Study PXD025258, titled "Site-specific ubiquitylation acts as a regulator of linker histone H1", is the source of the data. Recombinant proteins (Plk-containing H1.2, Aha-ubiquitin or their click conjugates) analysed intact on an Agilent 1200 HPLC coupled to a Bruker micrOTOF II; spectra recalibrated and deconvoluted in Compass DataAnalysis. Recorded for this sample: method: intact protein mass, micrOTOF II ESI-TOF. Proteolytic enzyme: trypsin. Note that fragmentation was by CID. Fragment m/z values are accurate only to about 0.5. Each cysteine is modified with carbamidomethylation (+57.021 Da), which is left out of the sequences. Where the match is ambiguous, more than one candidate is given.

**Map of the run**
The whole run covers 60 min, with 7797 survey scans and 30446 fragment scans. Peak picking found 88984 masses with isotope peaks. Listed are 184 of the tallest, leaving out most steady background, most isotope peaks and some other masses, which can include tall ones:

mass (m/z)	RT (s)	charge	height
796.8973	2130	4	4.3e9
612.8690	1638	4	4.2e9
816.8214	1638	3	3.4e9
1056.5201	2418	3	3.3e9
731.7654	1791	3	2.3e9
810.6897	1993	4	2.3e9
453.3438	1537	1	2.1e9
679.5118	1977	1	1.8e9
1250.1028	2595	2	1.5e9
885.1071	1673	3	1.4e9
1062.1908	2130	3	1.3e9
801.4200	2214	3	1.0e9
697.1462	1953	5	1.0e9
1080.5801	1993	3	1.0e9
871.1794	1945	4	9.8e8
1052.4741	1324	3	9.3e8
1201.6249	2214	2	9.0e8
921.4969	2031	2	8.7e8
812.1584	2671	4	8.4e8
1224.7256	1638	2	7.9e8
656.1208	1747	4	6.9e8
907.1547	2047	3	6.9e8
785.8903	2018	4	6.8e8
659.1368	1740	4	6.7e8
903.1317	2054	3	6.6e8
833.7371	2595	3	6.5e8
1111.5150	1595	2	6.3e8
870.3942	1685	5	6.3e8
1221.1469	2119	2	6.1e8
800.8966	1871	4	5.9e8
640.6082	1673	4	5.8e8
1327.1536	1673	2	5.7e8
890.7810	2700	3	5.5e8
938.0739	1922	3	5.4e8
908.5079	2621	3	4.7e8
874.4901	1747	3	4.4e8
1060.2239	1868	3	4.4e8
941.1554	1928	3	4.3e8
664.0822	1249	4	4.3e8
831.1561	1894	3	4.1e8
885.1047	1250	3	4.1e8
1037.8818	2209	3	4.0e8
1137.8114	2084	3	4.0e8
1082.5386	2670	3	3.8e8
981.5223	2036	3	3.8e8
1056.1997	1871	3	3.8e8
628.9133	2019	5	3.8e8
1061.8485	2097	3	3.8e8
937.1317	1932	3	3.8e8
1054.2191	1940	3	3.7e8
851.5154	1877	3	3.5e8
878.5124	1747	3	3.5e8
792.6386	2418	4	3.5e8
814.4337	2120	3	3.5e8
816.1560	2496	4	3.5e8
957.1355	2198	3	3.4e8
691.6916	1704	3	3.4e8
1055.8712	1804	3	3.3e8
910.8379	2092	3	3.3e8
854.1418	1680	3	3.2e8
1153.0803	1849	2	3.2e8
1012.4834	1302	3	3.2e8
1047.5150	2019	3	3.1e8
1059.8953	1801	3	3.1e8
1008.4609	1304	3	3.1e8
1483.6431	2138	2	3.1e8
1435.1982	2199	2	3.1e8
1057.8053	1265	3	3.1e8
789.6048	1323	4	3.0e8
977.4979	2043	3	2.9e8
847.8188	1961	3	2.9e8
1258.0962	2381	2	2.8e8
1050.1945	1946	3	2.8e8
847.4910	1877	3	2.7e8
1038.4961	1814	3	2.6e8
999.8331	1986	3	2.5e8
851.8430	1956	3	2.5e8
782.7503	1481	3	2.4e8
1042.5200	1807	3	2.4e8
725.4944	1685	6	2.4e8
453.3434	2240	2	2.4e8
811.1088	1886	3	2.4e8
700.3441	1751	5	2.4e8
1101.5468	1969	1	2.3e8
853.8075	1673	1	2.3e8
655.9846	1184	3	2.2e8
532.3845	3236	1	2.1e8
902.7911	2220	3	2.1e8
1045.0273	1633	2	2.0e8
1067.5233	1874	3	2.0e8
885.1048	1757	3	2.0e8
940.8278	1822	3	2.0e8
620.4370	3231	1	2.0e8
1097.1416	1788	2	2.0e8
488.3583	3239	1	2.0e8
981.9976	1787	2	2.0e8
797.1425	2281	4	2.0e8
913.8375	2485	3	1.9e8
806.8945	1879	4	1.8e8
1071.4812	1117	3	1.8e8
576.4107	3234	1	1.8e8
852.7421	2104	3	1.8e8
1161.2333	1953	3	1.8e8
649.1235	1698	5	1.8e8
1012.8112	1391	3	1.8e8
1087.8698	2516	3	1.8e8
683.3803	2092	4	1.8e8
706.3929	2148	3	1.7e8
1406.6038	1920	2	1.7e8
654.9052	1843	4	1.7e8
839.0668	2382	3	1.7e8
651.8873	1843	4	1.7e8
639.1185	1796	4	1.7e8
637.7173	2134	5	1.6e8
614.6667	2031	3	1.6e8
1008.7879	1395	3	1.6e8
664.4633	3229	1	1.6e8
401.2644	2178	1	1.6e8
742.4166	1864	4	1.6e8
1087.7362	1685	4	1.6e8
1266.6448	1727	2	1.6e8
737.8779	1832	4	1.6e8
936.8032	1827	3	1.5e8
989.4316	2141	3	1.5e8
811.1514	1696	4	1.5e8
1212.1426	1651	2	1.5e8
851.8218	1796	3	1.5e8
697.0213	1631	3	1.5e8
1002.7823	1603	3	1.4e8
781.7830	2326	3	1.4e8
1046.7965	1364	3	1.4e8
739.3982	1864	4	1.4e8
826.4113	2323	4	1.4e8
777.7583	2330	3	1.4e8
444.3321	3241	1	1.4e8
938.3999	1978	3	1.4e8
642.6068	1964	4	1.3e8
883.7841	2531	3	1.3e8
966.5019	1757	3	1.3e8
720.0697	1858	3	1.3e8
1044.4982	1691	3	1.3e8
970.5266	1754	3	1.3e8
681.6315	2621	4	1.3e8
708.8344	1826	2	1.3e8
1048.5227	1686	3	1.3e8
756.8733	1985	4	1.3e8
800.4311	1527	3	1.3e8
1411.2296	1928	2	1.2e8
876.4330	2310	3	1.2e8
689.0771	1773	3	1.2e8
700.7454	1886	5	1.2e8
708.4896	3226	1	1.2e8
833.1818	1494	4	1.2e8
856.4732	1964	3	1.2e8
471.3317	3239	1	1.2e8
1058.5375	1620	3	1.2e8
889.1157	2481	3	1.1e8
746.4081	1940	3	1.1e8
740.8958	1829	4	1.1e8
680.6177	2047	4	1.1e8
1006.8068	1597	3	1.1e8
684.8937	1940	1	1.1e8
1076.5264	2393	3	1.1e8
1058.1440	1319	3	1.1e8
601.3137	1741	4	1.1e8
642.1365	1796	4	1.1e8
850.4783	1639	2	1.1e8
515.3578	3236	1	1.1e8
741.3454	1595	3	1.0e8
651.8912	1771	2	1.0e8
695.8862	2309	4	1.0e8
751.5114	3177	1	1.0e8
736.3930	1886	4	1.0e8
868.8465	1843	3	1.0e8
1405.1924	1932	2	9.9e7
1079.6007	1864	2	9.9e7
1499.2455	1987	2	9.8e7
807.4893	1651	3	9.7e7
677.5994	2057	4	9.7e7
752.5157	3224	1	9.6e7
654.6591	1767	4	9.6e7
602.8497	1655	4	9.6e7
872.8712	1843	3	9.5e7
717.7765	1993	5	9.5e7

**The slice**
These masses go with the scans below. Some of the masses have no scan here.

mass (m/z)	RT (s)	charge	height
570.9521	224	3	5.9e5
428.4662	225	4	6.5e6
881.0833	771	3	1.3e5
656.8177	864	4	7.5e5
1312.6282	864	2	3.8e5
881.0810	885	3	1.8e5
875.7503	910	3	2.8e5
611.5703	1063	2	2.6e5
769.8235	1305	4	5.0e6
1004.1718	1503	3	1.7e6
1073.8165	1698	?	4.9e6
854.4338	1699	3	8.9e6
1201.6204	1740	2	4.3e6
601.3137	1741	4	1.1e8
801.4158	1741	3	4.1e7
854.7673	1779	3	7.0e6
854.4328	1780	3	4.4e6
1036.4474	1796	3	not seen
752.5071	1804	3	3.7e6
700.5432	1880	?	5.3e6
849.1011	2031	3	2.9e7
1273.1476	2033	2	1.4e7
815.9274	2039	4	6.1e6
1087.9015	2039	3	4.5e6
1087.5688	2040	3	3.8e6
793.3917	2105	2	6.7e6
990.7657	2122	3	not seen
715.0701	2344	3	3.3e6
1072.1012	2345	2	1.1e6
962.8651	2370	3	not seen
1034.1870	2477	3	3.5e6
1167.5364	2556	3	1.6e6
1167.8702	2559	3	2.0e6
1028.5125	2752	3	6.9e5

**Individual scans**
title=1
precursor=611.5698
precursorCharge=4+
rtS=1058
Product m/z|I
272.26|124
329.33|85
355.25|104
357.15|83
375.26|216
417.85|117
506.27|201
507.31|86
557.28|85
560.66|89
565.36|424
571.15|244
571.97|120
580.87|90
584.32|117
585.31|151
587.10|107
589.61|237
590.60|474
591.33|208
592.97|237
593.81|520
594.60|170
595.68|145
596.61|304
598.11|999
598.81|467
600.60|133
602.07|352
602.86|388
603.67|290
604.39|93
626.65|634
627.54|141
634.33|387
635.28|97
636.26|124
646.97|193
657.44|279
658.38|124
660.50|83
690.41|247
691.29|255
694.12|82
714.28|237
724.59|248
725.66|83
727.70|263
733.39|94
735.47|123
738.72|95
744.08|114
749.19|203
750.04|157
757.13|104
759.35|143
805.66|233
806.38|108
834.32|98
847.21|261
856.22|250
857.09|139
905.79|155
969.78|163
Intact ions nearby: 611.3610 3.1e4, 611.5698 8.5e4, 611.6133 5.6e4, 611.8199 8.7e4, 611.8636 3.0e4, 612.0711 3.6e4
Candidate: AVIKGETATRPQDEITVQMAER
Confidence: 95%
Peak annotations: y3 (375.26), y4 (506.27), y4 M+1 (507.31), y10++ (596.61), b12++ (626.65), y5 (634.33), y5 M+1 (635.28), y11++ (660.50), y6 (733.39), b14++ (749.19), b15++ (805.66), y7 (834.32), b16++ (856.22), b17++ (905.79), b18++ (969.78)

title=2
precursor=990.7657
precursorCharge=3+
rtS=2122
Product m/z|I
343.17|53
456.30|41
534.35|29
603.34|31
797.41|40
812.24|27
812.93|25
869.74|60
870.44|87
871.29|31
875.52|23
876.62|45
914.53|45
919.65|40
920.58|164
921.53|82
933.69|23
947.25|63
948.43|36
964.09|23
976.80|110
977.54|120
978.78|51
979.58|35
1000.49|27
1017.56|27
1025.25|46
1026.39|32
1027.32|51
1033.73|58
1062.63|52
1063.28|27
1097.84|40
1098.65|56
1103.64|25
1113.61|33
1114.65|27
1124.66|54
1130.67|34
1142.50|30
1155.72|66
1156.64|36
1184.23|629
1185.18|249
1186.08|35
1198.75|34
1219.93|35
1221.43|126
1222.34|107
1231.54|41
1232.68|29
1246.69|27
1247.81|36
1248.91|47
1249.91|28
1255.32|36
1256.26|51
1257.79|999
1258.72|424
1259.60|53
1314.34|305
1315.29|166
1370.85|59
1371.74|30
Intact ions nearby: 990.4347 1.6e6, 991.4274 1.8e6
Candidate: DNLLFGDEIITNGFHSCESDEEDRAS
Confidence: 90%
Peak annotations: b3 (343.17), b4 (456.30), b5 (603.34), y15++ (870.44), y16++ (920.58), y17++ (977.54), b9-NH3 (1000.49), b9 (1017.56), y19++ (1098.65), b10-NH3 (1113.61), b10-NH3 M+1 (1114.65), b10 (1130.67), y21++ (1184.23), b11 (1231.54), b11 M+1 (1232.68), y22++ (1257.79), y23++ (1314.34)

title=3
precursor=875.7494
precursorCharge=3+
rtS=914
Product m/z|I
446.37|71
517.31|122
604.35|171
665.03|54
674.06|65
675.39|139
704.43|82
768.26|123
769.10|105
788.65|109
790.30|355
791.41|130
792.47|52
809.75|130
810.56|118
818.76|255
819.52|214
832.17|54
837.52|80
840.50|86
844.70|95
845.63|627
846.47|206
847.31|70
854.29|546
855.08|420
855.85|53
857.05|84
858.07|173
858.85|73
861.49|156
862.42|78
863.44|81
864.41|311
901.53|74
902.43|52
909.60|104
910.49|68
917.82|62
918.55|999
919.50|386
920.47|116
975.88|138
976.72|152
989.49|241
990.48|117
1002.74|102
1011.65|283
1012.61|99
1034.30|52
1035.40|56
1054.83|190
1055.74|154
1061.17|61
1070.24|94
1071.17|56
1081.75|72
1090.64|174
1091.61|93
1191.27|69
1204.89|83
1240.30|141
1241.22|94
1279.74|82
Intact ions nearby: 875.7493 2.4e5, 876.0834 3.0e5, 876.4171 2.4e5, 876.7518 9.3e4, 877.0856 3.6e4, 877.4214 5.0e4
Candidate: LMEIAQQQHAQ(deam)QQTAGADASANNAK
Confidence: 30%
Lower-ranked matches: LMEIAQQQ(deam)HAQQQTAGADASANNAK, probability 20%; LMEIAQ(deam)QQHAQQQTAGADASANNAK, probability 20%; LMEIAQQ(deam)QHAQQQTAGADASANNAK, probability 20%
Positional isomers that this scan does not fully resolve.
Peak annotations for the leading candidate: y4 (446.37), y5 (517.31), y6 (604.35), y14-H2O++ (665.03), y14++ (674.06), y7 (675.39), b12++ (704.43), b13++ (768.26), y8 (790.30), y8 M+1 (791.41), b15-H2O++ (845.63), b15++ (854.29), y9 (861.49), y9 M+1 (862.42), y10-NH3 (901.53), y10-NH3 M+1 (902.43), b17-H2O++ (909.60), y10 or b17++ (918.55), b18++ (975.88), y11 (989.49), y11 M+1 (990.48), b19-H2O++ (1002.74), b19++ (1011.65), y21-H2O++ (1061.17), y21++ (1070.24), y12 or b21++ (1090.64), y23++ (1191.27), b23++ (1204.89), b24++ (1240.30), b11 (1279.74)

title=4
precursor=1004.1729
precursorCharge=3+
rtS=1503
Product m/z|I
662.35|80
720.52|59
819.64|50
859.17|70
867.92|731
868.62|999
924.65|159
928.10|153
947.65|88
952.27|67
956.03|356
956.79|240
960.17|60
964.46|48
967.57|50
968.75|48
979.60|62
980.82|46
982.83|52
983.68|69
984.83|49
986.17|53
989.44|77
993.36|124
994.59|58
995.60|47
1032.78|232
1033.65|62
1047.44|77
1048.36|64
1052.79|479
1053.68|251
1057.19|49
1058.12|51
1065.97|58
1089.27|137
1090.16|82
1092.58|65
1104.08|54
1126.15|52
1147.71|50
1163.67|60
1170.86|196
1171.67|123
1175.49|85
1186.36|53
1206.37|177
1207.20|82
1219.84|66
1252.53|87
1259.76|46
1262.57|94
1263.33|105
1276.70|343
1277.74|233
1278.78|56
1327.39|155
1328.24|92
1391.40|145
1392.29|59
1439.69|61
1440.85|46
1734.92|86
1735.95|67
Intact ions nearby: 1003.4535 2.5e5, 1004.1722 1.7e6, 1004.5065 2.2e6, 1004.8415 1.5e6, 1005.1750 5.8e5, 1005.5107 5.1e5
Candidate: TQKELAYLSELPPTPLHVSEDSSSPER
Confidence: 99%
Peak annotations: y6 (662.35), y15++ (819.64), y16++ (867.92), y17++ (924.65), y25+++ (928.10), b8 (947.65), b17++ (960.17), y9 (993.36), y19++ (1032.78), b19++ (1052.79), y20++ (1089.27), y10 (1092.58), b10 (1163.67), y21++ (1170.86), b21++ (1175.49), y22++ (1206.37), b11-NH3 (1259.76), b23++ or y23++ (1262.57), b11 (1276.70), b11 M+1 (1277.74), y24++ (1327.39), y25++ (1391.40), y13 (1439.69), y13 M+1 (1440.85), y16 (1734.92), y16 M+1 (1735.95)

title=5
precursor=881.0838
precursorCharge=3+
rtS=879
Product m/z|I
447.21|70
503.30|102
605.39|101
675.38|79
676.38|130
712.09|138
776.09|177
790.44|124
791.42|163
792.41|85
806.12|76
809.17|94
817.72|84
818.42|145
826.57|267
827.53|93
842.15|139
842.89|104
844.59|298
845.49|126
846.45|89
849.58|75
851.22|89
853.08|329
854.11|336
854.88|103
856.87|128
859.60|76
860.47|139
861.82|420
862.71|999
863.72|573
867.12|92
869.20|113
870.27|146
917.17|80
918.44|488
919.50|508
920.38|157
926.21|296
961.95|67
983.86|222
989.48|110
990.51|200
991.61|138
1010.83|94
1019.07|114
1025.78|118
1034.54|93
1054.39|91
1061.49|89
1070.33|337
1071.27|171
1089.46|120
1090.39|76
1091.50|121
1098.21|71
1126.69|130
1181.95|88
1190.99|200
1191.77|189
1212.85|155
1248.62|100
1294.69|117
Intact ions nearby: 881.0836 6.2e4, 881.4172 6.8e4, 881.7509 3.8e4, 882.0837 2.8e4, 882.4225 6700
Candidate: LM(ox)EIAQQQHAQQQTAGADASANN(deam)AK
Confidence: 55%
Lower-ranked matches: LM(ox)EIAQQQHAQQQTAGADASAN(deam)NAK, probability 40%
Positional isomers that this scan does not fully resolve.
Peak annotations for the leading candidate: y4 (447.21), b4 (503.30), y6 (605.39), y7 (676.38), b12++ (712.09), b13++ (776.09), y8 (791.42), y8 M+1 (792.41), b14++ (826.57), b15-H2O++ (853.08), b15++ (861.82), b17-H2O++ (917.17), y10 (919.50), y10 M+1 (920.38), b17++ (926.21), b18++ (983.86), y11 (990.51), y11 M+1 (991.61), b19++ (1019.07), y20++ (1034.54), y21++ (1070.33), y12 (1091.50), b21++ (1098.21), y22++ (1126.69), y23++ (1190.99), b23++ (1212.85), b11 (1294.69)

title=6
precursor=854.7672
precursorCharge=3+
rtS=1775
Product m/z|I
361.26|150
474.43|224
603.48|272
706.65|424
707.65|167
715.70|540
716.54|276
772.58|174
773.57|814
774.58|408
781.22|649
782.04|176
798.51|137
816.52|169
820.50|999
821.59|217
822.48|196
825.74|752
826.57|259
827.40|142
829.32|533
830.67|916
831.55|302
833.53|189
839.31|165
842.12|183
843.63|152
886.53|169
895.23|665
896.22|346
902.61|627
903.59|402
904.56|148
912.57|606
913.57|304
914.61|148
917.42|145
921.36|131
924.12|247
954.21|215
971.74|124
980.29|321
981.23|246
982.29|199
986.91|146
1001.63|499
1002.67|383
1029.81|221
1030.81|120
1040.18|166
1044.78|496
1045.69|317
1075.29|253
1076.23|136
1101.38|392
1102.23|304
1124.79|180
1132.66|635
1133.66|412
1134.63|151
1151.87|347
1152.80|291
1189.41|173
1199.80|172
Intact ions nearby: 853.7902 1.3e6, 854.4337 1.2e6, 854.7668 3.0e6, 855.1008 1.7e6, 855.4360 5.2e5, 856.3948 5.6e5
Candidate: ALEVADKAN(deam)PDM(ox)SAMVEGIELTLK
Confidence: 55%
Lower-ranked matches: ALEVADKANPDM(ox)SAMVEGIELTLK isolated at M+1, probability 30%
The 1 Da shift has two readings: isotope or deamidation.
Peak annotations for the leading candidate: y3 (361.26), y4 (474.43), y5 (603.48), y6 (716.54), b15-H2O++ (772.58), y7 (773.57), y7 M+1 (774.58), b8 (798.51), y15-H2O++ (816.52), y15++ (825.74), b17-H2O++ (886.53), y8 (902.61), y8 M+1 (903.59), b18++ (924.12), b19-H2O++ (971.74), y9 (1001.63), y9 M+1 (1002.67), y19++ (1040.18), y10 (1132.66), y10 M+1 (1133.66), b23-H2O++ (1199.80)

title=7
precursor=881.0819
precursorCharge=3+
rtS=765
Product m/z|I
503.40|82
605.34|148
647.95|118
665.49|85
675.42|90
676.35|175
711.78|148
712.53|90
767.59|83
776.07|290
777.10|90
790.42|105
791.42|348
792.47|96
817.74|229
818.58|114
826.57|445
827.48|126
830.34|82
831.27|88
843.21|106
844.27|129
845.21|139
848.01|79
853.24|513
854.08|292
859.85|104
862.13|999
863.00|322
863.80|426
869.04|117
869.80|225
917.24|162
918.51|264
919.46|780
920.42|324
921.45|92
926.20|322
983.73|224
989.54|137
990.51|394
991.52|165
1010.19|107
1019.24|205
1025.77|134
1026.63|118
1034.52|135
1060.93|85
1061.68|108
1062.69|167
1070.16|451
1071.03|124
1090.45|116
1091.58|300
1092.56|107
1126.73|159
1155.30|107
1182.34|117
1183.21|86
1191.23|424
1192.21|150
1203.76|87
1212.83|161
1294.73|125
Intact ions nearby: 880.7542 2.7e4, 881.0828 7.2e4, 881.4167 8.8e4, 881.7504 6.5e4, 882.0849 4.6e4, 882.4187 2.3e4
Candidate: LM(ox)EIAQQQHAQQQTAGADASANN(deam)AK
Confidence: 55%
Lower-ranked matches: LM(ox)EIAQQQHAQQQTAGADASAN(deam)NAK, probability 40%
Positional isomers that this scan does not fully resolve.
Peak annotations for the leading candidate: b4 (503.40), y6 (605.34), y7 (676.35), b13++ (776.07), y8 (791.42), y8 M+1 (792.47), b14++ (826.57), b15++ (862.13), y10 (919.46), y10 M+1 (920.42), b17++ (926.20), b18++ (983.73), y11 (990.51), y11 M+1 (991.52), b19-H2O++ (1010.19), b19++ (1019.24), y20++ (1034.52), b20++ (1062.69), y21++ (1070.16), y12 (1091.58), y12 M+1 (1092.56), y22++ (1126.73), b22++ (1155.30), y23++ (1191.23), b23-H2O++ (1203.76), b23++ (1212.83), b11 (1294.73)

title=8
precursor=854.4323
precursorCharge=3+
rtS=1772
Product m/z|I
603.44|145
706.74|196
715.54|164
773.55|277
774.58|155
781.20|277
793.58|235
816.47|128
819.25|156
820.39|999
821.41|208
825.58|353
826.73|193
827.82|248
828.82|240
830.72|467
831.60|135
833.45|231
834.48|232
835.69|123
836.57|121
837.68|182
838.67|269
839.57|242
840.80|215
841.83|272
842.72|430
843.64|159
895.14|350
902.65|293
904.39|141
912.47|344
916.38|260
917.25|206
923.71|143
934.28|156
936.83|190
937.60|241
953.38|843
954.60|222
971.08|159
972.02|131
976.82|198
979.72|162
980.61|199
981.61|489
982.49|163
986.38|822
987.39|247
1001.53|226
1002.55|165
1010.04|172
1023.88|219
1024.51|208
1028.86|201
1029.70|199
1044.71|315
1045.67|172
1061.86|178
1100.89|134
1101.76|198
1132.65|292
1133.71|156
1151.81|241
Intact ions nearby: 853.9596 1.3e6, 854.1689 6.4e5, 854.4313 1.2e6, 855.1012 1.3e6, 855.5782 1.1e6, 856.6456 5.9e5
Candidate: ALEVADKANPDM(ox)SAMVEGIELTLK
Confidence: 80%
Lower-ranked matches: ALEVADKANPDMSAM(ox)VEGIELTLK, probability 10%
Positional isomers that this scan does not fully resolve.
Peak annotations for the leading candidate: y5 (603.44), b14++ (715.54), y7 (773.55), y7 M+1 (774.58), y15++ (825.58), b16++ (830.72), b17++ (895.14), y8 (902.65), b9 (912.47), b18++ (923.71), y9 (1001.53), y9 M+1 (1002.55), b20++ (1044.71), y10 (1132.65), y10 M+1 (1133.71), b22++ (1151.81)

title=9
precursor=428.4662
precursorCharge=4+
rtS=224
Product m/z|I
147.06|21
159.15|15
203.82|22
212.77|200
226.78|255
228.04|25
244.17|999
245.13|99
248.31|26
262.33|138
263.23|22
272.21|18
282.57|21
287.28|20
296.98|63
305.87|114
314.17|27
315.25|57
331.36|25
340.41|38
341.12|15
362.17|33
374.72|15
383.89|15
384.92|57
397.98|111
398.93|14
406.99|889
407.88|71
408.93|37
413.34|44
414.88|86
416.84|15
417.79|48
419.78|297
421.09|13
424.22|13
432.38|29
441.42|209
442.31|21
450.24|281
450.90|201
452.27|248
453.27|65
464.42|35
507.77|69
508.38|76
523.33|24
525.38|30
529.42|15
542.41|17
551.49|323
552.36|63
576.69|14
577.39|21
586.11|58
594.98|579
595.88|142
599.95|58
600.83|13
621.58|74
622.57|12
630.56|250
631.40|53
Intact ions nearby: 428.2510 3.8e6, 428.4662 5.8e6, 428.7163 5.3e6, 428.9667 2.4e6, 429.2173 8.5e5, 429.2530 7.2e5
Candidate: RASHASSSDWTPRPR
Confidence: 99%
Peak annotations: b4++ (226.78), b2 (228.04), b5++ or b8+++ (262.33), a3 (287.28), b6++ (305.87), b3 (315.25), y6++ (406.99), b9-H2O++ (441.42), b9++ (450.24), b4 (452.27), b4 M+1 (453.27), y7++ (464.42), y8++ (507.77), b5 (523.33), y4 (525.38), y9++ (551.49), y10++ (594.98), y11++ (630.56)

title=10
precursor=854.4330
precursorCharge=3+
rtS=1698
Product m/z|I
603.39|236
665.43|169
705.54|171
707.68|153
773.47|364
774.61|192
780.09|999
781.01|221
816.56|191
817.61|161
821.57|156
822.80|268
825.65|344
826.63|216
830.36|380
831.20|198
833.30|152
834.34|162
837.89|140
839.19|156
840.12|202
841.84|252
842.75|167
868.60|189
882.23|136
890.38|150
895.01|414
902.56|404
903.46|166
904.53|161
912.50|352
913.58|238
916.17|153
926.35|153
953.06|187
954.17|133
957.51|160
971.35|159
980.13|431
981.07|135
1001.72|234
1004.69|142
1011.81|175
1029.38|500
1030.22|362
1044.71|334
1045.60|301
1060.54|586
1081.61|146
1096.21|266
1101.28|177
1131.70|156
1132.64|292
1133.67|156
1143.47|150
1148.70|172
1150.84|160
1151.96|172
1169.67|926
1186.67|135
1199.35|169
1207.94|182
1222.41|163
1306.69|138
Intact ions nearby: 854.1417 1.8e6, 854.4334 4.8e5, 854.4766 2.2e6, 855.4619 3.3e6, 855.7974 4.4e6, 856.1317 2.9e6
Candidate: ALEVADKANPDMSAM(ox)VEGIELTLK
Confidence: 80%
Lower-ranked matches: ALEVADKANPDM(ox)SAMVEGIELTLK, probability 20%
Positional isomers that this scan does not fully resolve.
Peak annotations for the leading candidate: y5 (603.39), y7 (773.47), y7 M+1 (774.61), b16-H2O++ (821.57), y15++ (825.65), b16++ (830.36), b17++ (895.01), y8 (902.56), y8 M+1 (903.46), b9 (912.50), b9 M+1 (913.58), b19++ (980.13), y9 (1001.72), b20++ (1044.71), b21++ (1101.28), y10 (1148.70), y12 (1306.69)

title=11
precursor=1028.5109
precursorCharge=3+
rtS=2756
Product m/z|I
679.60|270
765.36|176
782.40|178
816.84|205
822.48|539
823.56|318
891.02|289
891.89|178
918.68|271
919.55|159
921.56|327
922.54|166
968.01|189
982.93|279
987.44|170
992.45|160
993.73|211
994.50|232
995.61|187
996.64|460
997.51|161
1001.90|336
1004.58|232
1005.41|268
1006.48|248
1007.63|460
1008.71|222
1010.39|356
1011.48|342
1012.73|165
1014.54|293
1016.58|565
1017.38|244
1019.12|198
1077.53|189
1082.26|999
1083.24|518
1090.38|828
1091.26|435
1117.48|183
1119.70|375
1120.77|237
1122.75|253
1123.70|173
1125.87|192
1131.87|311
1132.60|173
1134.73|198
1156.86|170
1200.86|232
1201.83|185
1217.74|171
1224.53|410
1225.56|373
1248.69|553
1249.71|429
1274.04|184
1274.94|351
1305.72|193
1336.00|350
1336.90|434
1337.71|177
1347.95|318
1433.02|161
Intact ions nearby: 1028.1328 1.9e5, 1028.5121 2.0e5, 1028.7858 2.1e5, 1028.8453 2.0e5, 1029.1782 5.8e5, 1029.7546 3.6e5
Candidate: (pyro)-QQATRPIEVIEGPLMDGMNVVGDLFGEGK
Confidence: 90%
Peak annotations: y7 (765.36), y8 (822.48), y8 M+1 (823.56), y18++ (918.68), y9 (921.56), y9 M+1 (922.54), y19++ (982.93), b20++ (1082.26), b10 (1119.70), b10 M+1 (1120.77), b21-H2O++ (1122.75), b21++ (1131.87), y11 (1134.73), b23++ (1217.74), b11 (1248.69), b11 M+1 (1249.71), b12 (1305.72), y25++ (1336.90), b25++ (1347.95)

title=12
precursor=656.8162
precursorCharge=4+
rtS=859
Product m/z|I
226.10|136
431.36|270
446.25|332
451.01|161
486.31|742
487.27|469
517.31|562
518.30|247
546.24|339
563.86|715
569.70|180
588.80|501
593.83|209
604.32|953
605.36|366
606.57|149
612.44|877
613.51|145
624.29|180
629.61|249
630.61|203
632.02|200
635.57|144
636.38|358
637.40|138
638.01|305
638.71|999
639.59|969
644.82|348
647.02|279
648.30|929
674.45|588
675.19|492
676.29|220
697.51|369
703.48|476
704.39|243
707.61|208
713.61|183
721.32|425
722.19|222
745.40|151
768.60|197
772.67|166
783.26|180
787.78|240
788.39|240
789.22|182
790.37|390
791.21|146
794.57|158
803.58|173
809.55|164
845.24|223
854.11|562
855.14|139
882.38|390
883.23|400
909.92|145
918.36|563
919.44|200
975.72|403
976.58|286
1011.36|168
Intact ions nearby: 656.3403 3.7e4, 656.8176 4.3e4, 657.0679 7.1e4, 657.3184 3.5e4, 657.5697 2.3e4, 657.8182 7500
Candidate: LMEIAQQQHAQQQTAGADASANNAK
Confidence: 99%
Peak annotations: y9++ (431.36), y4 (446.25), y5 (517.31), y5 M+1 (518.30), y12++ (546.24), y6 (604.32), y6 M+1 (605.36), y21+++ (713.61), y8 (790.37), y8 M+1 (791.21), b14-H2O++ (809.55), b15++ (854.11), b16++ (882.38), y10 (918.36), y10 M+1 (919.44), b18++ (975.72)

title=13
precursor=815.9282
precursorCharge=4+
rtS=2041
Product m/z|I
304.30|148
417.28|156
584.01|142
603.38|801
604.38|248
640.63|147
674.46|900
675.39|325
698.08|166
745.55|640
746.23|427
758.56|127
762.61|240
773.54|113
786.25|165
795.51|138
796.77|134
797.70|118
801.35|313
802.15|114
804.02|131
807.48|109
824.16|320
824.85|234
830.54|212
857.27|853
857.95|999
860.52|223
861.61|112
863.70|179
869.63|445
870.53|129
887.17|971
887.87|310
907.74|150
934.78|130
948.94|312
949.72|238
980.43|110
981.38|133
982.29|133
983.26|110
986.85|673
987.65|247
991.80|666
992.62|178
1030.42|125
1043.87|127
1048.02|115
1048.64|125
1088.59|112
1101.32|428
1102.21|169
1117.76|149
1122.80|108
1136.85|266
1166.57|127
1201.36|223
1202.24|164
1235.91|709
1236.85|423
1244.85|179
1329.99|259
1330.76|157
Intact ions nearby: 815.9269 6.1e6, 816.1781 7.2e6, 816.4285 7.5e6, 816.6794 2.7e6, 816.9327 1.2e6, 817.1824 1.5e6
Candidate: LLLEKPDMLLLDEPTNHLDAESVAWLER
Confidence: 99%
Peak annotations: y2 (304.30), y3 (417.28), b10++ (584.01), y4 (603.38), y4 M+1 (604.38), b11++ (640.63), y5 (674.46), y5 M+1 (675.39), b12++ (698.08), b13++ (762.61), y6 (773.54), b21+++ (801.35), y7 (860.52), y15++ (869.63), b24+++ (887.17), b25+++ (948.94), b26+++ or b17++ (986.85), y17++ (991.80), y18++ (1048.02), b19++ (1101.32), b20++ (1136.85), b10 (1166.57), b21++ (1201.36), b22++ (1244.85), b24++ (1329.99)

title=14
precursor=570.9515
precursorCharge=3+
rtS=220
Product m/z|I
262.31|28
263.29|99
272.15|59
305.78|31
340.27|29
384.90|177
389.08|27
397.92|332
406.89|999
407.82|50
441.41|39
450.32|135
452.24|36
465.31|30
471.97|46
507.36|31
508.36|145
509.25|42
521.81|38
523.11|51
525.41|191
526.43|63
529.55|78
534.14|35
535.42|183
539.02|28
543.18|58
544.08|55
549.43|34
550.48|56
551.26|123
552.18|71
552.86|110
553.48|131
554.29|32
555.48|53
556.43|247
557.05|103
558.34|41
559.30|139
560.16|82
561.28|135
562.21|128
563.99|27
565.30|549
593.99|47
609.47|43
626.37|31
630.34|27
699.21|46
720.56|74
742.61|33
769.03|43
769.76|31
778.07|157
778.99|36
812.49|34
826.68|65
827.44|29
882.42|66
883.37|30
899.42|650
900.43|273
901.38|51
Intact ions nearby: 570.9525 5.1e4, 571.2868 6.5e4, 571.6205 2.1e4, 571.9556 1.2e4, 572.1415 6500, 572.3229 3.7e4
Same neutral mass as scan 9, in a different charge state and at about the same time. Recurring here: that scan's b4, b9++, y4, y6++, y9++ and y11++.
Candidate: RASHASSSDWTPRPR
Confidence: 99%
Peak annotations: y4++ (263.29), y2 (272.15), y6++ (406.89), b9++ (450.32), b4 (452.24), y4 (525.41), y4 M+1 (526.43), y9++ (551.26), precursor-H2O+++ (565.30), y5 (626.37), y11++ (630.34), y14++ (778.07), y6 (812.49), b9 (899.42), b9 M+1 (900.43)

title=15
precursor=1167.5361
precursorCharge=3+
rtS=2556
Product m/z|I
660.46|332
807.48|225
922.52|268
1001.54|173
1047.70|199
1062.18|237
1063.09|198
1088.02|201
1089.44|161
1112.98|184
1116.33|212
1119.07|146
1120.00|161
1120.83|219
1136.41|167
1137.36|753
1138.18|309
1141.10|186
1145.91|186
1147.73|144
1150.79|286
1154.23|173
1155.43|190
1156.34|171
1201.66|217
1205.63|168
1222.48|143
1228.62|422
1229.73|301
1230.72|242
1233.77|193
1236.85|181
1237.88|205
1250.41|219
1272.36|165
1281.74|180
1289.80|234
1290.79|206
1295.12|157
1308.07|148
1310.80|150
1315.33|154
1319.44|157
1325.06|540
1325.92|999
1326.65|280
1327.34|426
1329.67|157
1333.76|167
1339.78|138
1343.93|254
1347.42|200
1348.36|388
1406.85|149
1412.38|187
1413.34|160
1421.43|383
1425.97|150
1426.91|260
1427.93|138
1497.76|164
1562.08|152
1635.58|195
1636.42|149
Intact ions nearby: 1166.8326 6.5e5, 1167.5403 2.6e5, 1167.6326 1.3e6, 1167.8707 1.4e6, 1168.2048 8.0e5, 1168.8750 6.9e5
Candidate: GQEHALENYWPVM(ox)GVEFSEDMLDFPALFGR
Confidence: 80%
Lower-ranked matches: GQEHALENYWPVMGVEFSEDM(ox)LDFPALFGR, probability 10%
Positional isomers that this scan does not fully resolve.
Peak annotations for the leading candidate: y6 (660.46), y7 (807.48), y8 (922.52), y20++ (1137.36), b10 (1228.62), b10 M+1 (1229.73), b21++ (1233.77), y11 (1281.74), b24++ (1421.43), y13 (1497.76), b27++ (1562.08), b28++ (1635.58)

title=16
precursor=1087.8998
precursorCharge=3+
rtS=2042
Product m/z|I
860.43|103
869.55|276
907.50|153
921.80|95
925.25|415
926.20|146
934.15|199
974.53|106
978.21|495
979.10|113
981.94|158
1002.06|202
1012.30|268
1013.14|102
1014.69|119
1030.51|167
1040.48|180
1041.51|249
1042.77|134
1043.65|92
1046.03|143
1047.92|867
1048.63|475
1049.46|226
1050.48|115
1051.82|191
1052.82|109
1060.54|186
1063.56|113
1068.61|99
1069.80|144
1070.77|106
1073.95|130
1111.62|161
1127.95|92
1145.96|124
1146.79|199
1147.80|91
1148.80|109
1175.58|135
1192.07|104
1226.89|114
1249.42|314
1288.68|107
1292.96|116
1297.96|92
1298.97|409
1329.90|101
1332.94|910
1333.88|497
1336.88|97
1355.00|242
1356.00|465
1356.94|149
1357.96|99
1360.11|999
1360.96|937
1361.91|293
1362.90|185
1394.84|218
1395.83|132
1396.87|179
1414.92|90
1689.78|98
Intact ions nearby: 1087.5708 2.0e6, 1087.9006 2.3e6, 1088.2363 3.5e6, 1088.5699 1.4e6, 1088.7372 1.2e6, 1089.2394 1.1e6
Candidate: LLLEKPDMLLLDEPTNHLDAESVAWLER isolated at M+1
Confidence: 85%
Peak annotations: y7 (860.43), y15++ (869.55), y16++ (934.15), b17-H2O++ (978.21), y18++ (1047.92), y9 (1060.54), y10 (1175.58), y21++ (1226.89), y11 (1288.68), b24++ (1329.90), y23++ (1332.94), b12 (1394.84), b12 M+1 (1395.83), y24++ (1396.87)

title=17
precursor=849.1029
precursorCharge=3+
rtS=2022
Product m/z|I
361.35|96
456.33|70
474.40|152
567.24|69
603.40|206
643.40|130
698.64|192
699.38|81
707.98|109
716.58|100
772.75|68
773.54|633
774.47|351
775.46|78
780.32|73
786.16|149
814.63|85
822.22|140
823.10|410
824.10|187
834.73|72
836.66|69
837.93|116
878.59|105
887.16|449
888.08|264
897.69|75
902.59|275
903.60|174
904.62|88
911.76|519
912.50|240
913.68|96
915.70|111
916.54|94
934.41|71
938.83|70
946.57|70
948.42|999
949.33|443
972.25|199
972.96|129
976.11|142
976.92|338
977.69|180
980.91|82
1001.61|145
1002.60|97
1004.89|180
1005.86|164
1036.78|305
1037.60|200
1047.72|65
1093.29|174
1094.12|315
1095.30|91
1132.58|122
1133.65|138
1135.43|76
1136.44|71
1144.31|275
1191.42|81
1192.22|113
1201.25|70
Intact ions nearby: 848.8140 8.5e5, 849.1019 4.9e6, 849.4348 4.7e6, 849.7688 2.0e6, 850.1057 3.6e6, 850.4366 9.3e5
Candidate: ALEVADKANPDMSAMVEGIELTLK
Confidence: 90%
Peak annotations: y3 (361.35), y4 (474.40), y5 (603.40), y6 (716.58), y7 (773.54), y7 M+1 (774.47), b17++ (887.16), y8 (902.59), y8 M+1 (903.60), b9 (912.50), b9 M+1 (913.68), b18++ (915.70), b19++ (972.25), y9 (1001.61), y9 M+1 (1002.60), b20++ (1036.78), b21++ (1093.29), y10 (1132.58)

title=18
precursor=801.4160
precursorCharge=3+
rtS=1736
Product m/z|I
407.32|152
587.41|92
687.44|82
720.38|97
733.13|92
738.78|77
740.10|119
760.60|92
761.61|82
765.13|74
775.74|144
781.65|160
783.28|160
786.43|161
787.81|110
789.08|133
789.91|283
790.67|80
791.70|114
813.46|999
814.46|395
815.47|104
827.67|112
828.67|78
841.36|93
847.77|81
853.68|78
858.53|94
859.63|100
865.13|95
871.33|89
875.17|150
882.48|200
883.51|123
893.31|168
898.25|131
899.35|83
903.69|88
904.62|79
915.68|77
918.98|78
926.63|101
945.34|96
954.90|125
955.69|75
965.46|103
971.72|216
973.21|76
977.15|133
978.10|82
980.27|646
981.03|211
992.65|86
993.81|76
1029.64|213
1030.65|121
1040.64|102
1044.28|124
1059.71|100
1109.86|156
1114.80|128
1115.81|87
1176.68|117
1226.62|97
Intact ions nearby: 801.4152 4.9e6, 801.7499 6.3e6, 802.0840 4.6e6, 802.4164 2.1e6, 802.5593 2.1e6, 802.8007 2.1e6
Candidate: AIMKPEIVFFGENLPEQFHR
Confidence: 99%
Peak annotations: y6++ (407.32), y4 (587.41), y11++ (687.44), b13++ (738.78), b7 (783.28), y6 (813.46), y6 M+1 (814.46), b8 (882.48), b8 M+1 (883.51), y7 (926.63), y16++ (980.27), b9 (1029.64), b9 M+1 (1030.65), y8 (1040.64), y17++ (1044.28), y18++ (1109.86), b19++ (1114.80), b10 (1176.68), y10 (1226.62)

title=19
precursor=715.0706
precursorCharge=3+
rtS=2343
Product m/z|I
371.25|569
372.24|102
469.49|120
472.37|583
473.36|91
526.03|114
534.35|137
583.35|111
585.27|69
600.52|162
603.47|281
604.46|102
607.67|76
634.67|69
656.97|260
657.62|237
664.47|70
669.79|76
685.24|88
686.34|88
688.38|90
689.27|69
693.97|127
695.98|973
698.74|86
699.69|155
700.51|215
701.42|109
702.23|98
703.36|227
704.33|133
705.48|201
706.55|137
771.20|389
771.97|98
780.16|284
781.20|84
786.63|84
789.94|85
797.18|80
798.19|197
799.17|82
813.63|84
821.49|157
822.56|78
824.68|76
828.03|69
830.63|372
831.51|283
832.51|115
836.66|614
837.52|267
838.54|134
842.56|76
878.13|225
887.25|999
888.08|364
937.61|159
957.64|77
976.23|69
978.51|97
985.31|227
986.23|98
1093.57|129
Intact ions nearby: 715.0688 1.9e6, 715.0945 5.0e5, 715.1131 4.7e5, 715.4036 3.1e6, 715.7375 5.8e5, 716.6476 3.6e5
Candidate: LRDLGGLIVIDFIDMTPVR
Confidence: 99%
Peak annotations: y3 (371.25), y3 M+1 (372.24), b9++ (469.49), y4 (472.37), y4 M+1 (473.36), b10++ (526.03), b11++ (583.35), y5 (603.47), y5 M+1 (604.46), b12++ (656.97), b14++ (771.20), y7 (831.51), y7 M+1 (832.51), b15++ (836.66), b16-H2O++ (878.13), b16++ (887.25), b9 or y17++ (937.61), b18-H2O++ (976.23), y8 (978.51), b18++ (985.31), y9 (1093.57)

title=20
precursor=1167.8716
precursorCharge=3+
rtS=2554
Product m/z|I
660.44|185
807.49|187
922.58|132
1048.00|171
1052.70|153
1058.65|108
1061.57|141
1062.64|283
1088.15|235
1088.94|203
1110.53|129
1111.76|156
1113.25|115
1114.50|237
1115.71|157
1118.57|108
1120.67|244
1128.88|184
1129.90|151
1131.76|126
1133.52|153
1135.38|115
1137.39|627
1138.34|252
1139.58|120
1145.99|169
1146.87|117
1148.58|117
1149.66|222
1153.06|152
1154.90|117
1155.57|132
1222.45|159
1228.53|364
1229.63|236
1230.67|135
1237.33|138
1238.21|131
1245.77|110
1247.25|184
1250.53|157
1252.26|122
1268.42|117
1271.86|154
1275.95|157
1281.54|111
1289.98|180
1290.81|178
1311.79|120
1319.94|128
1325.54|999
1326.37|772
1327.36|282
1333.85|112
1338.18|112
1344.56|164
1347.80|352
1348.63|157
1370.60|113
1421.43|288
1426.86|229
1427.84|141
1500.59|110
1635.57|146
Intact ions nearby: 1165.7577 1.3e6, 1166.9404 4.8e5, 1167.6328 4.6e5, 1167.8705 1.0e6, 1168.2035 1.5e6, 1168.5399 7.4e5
Candidate: GQEHALENYWPVM(ox)GVEFSEDMLDFPALFGR isolated at M+1
Confidence: 85%
Peak annotations: y6 (660.44), y7 (807.49), y8 (922.58), b19++ (1110.53), y20++ (1137.39), y10-H2O or y29+++ (1148.58), b10 (1228.53), b10 M+1 (1229.63), b22++ (1289.98), y22++ (1311.79), b11 (1325.54), b11 M+1 (1326.37), b23++ (1347.80), b24++ (1421.43), b28++ (1635.57)

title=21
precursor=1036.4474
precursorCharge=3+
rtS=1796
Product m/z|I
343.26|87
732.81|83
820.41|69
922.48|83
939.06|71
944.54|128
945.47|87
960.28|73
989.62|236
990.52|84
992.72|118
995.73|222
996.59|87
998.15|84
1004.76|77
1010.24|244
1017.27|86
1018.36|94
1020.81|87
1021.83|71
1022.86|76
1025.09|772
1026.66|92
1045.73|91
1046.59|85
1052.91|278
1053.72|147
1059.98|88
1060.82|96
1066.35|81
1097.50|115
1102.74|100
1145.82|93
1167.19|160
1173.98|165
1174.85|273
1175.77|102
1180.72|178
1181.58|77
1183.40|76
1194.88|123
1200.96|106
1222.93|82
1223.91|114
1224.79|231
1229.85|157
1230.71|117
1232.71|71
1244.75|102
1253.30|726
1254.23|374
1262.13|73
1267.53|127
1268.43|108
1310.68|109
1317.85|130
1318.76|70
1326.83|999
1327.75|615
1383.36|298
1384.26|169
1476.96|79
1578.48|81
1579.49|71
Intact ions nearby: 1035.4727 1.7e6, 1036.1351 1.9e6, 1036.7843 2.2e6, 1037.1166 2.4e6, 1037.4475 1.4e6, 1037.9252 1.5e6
Against scan 2, this peptide measures about 137.05 Da heavier. Recurring here: that scan's b3. Shifted by that mass, divided by the ion's charge: scan 2's y15++ to 939.06 (y16++ here), y19++ to 1167.19 (y20++ here), y23++ to 1383.36 (y24++ here).
Candidate: DNLLFGDEIITNGFHSCESDEEDRASH
Confidence: 99%
Peak annotations: b3 (343.26), y24+++ (922.48), y16++ (939.06), y25+++ (960.28), y17++ (989.62), b18-H2O++ (1022.86), y19++ (1102.74), y20++ (1167.19), y21++ (1224.79), y22++ (1253.30), b22++ (1262.13), b23-H2O++ (1310.68), y23++ (1326.83), y24++ (1383.36), b26++ (1476.96)

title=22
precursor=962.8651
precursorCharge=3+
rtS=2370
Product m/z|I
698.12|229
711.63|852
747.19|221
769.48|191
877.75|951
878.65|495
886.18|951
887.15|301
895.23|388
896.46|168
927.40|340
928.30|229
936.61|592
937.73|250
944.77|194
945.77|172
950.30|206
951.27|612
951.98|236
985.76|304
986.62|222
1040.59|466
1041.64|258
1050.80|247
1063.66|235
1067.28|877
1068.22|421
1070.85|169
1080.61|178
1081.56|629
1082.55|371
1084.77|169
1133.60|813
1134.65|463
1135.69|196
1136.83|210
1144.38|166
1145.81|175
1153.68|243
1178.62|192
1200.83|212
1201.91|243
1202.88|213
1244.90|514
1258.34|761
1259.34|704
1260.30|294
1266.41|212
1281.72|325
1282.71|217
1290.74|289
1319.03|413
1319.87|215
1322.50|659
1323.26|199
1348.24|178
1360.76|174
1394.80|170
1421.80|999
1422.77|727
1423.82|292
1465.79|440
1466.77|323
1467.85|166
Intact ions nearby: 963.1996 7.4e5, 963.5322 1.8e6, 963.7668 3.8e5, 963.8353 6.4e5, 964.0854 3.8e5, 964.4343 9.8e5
Candidate: RHLIYDEILQLAPAGAFNLHGSLLPK
Confidence: 55%
Peak annotations: b11++ (698.12), y14++ (711.63), y15++ (747.19), b7 (927.40), b7 M+1 (928.30), b8 (1040.59), b8 M+1 (1041.64), b9 (1153.68), b10 (1281.72), b10 M+1 (1282.71), b24++ (1322.50), b11 (1394.80), y14 (1421.80), y14 M+1 (1422.77), b12 (1465.79), b12 M+1 (1466.77)

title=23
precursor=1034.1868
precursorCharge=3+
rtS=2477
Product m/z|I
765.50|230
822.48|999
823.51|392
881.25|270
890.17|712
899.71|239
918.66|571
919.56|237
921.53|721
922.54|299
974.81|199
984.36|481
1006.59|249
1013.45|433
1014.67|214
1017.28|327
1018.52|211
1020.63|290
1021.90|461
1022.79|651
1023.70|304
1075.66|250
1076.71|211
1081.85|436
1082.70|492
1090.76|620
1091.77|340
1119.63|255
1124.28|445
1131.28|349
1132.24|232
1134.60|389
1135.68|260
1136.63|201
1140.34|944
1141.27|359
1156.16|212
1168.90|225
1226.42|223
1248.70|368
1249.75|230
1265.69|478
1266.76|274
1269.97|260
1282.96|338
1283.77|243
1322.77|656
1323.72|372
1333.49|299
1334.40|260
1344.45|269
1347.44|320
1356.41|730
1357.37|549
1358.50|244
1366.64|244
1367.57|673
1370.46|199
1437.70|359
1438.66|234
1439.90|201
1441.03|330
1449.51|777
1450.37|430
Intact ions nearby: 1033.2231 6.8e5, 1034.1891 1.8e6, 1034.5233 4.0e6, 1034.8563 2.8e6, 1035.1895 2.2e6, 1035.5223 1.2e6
Relative to scan 11, the neutral mass is about 17.03 Da heavier. Shared peaks include that scan's y7, y8, y9 and y11. Shifted by that mass, divided by the ion's charge: scan 11's b20++ to 1090.76, b21++ to 1140.34, b23++ to 1226.42, b25++ to 1356.41.
Candidate: QQATRPIEVIEGPLMDGMNVVGDLFGEGK
Confidence: 99%
Peak annotations: y7 (765.50), y8 (822.48), y8 M+1 (823.51), y17++ or b16++ (890.17), y18++ or b17++ (918.66), y9 (921.53), y9 M+1 (922.54), b18++ (984.36), b9-NH3 (1006.59), y10 (1020.63), b20++ (1090.76), b10-NH3 (1119.63), y11 (1134.60), y11 M+1 (1135.68), b21++ (1140.34), b22++ (1168.90), b23++ (1226.42), y12 or b11 (1265.69), b24++ (1282.96), b12 or y13 (1322.77), b25++ (1356.41), y14 (1437.70), y14 M+1 (1438.66), b27++ (1449.51)

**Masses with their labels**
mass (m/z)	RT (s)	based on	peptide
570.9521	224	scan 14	RASHASSSDWTPRPR
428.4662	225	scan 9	RASHASSSDWTPRPR
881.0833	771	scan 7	LM(ox)EIAQQQHAQQQTAGADASANN(deam)AK (site uncertain)
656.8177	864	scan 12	LMEIAQQQHAQQQTAGADASANNAK
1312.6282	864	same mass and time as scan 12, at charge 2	LMEIAQQQHAQQQTAGADASANNAK
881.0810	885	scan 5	LM(ox)EIAQQQHAQQQTAGADASANN(deam)AK (site uncertain)
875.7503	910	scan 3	LMEIAQQQHAQ(deam)QQTAGADASANNAK (site uncertain)
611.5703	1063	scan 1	AVIKGETATRPQDEITVQMAER
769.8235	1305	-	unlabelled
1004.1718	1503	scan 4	TQKELAYLSELPPTPLHVSEDSSSPER
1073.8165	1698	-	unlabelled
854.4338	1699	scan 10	ALEVADKANPDMSAM(ox)VEGIELTLK (site uncertain)
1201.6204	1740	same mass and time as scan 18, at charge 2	AIMKPEIVFFGENLPEQFHR
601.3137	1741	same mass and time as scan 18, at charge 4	AIMKPEIVFFGENLPEQFHR
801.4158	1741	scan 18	AIMKPEIVFFGENLPEQFHR
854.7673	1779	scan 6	ALEVADKAN(deam)PDM(ox)SAMVEGIELTLK (uncertain)
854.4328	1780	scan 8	ALEVADKANPDM(ox)SAMVEGIELTLK (site uncertain)
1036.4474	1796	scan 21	DNLLFGDEIITNGFHSCESDEEDRASH
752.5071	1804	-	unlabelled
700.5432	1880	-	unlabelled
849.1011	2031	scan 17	ALEVADKANPDMSAMVEGIELTLK
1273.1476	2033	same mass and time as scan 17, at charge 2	ALEVADKANPDMSAMVEGIELTLK
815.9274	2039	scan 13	LLLEKPDMLLLDEPTNHLDAESVAWLER
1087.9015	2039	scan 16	LLLEKPDMLLLDEPTNHLDAESVAWLER isolated at M+1
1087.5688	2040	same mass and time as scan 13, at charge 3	LLLEKPDMLLLDEPTNHLDAESVAWLER
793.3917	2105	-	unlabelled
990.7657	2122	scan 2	DNLLFGDEIITNGFHSCESDEEDRAS
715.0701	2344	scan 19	LRDLGGLIVIDFIDMTPVR
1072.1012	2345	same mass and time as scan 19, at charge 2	LRDLGGLIVIDFIDMTPVR
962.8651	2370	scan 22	RHLIYDEILQLAPAGAFNLHGSLLPK (uncertain)
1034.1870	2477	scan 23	QQATRPIEVIEGPLMDGMNVVGDLFGEGK
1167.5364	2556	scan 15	GQEHALENYWPVM(ox)GVEFSEDMLDFPALFGR (site uncertain)
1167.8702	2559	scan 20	GQEHALENYWPVM(ox)GVEFSEDMLDFPALFGR isolated at M+1
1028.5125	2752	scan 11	(pyro)-QQATRPIEVIEGPLMDGMNVVGDLFGEGK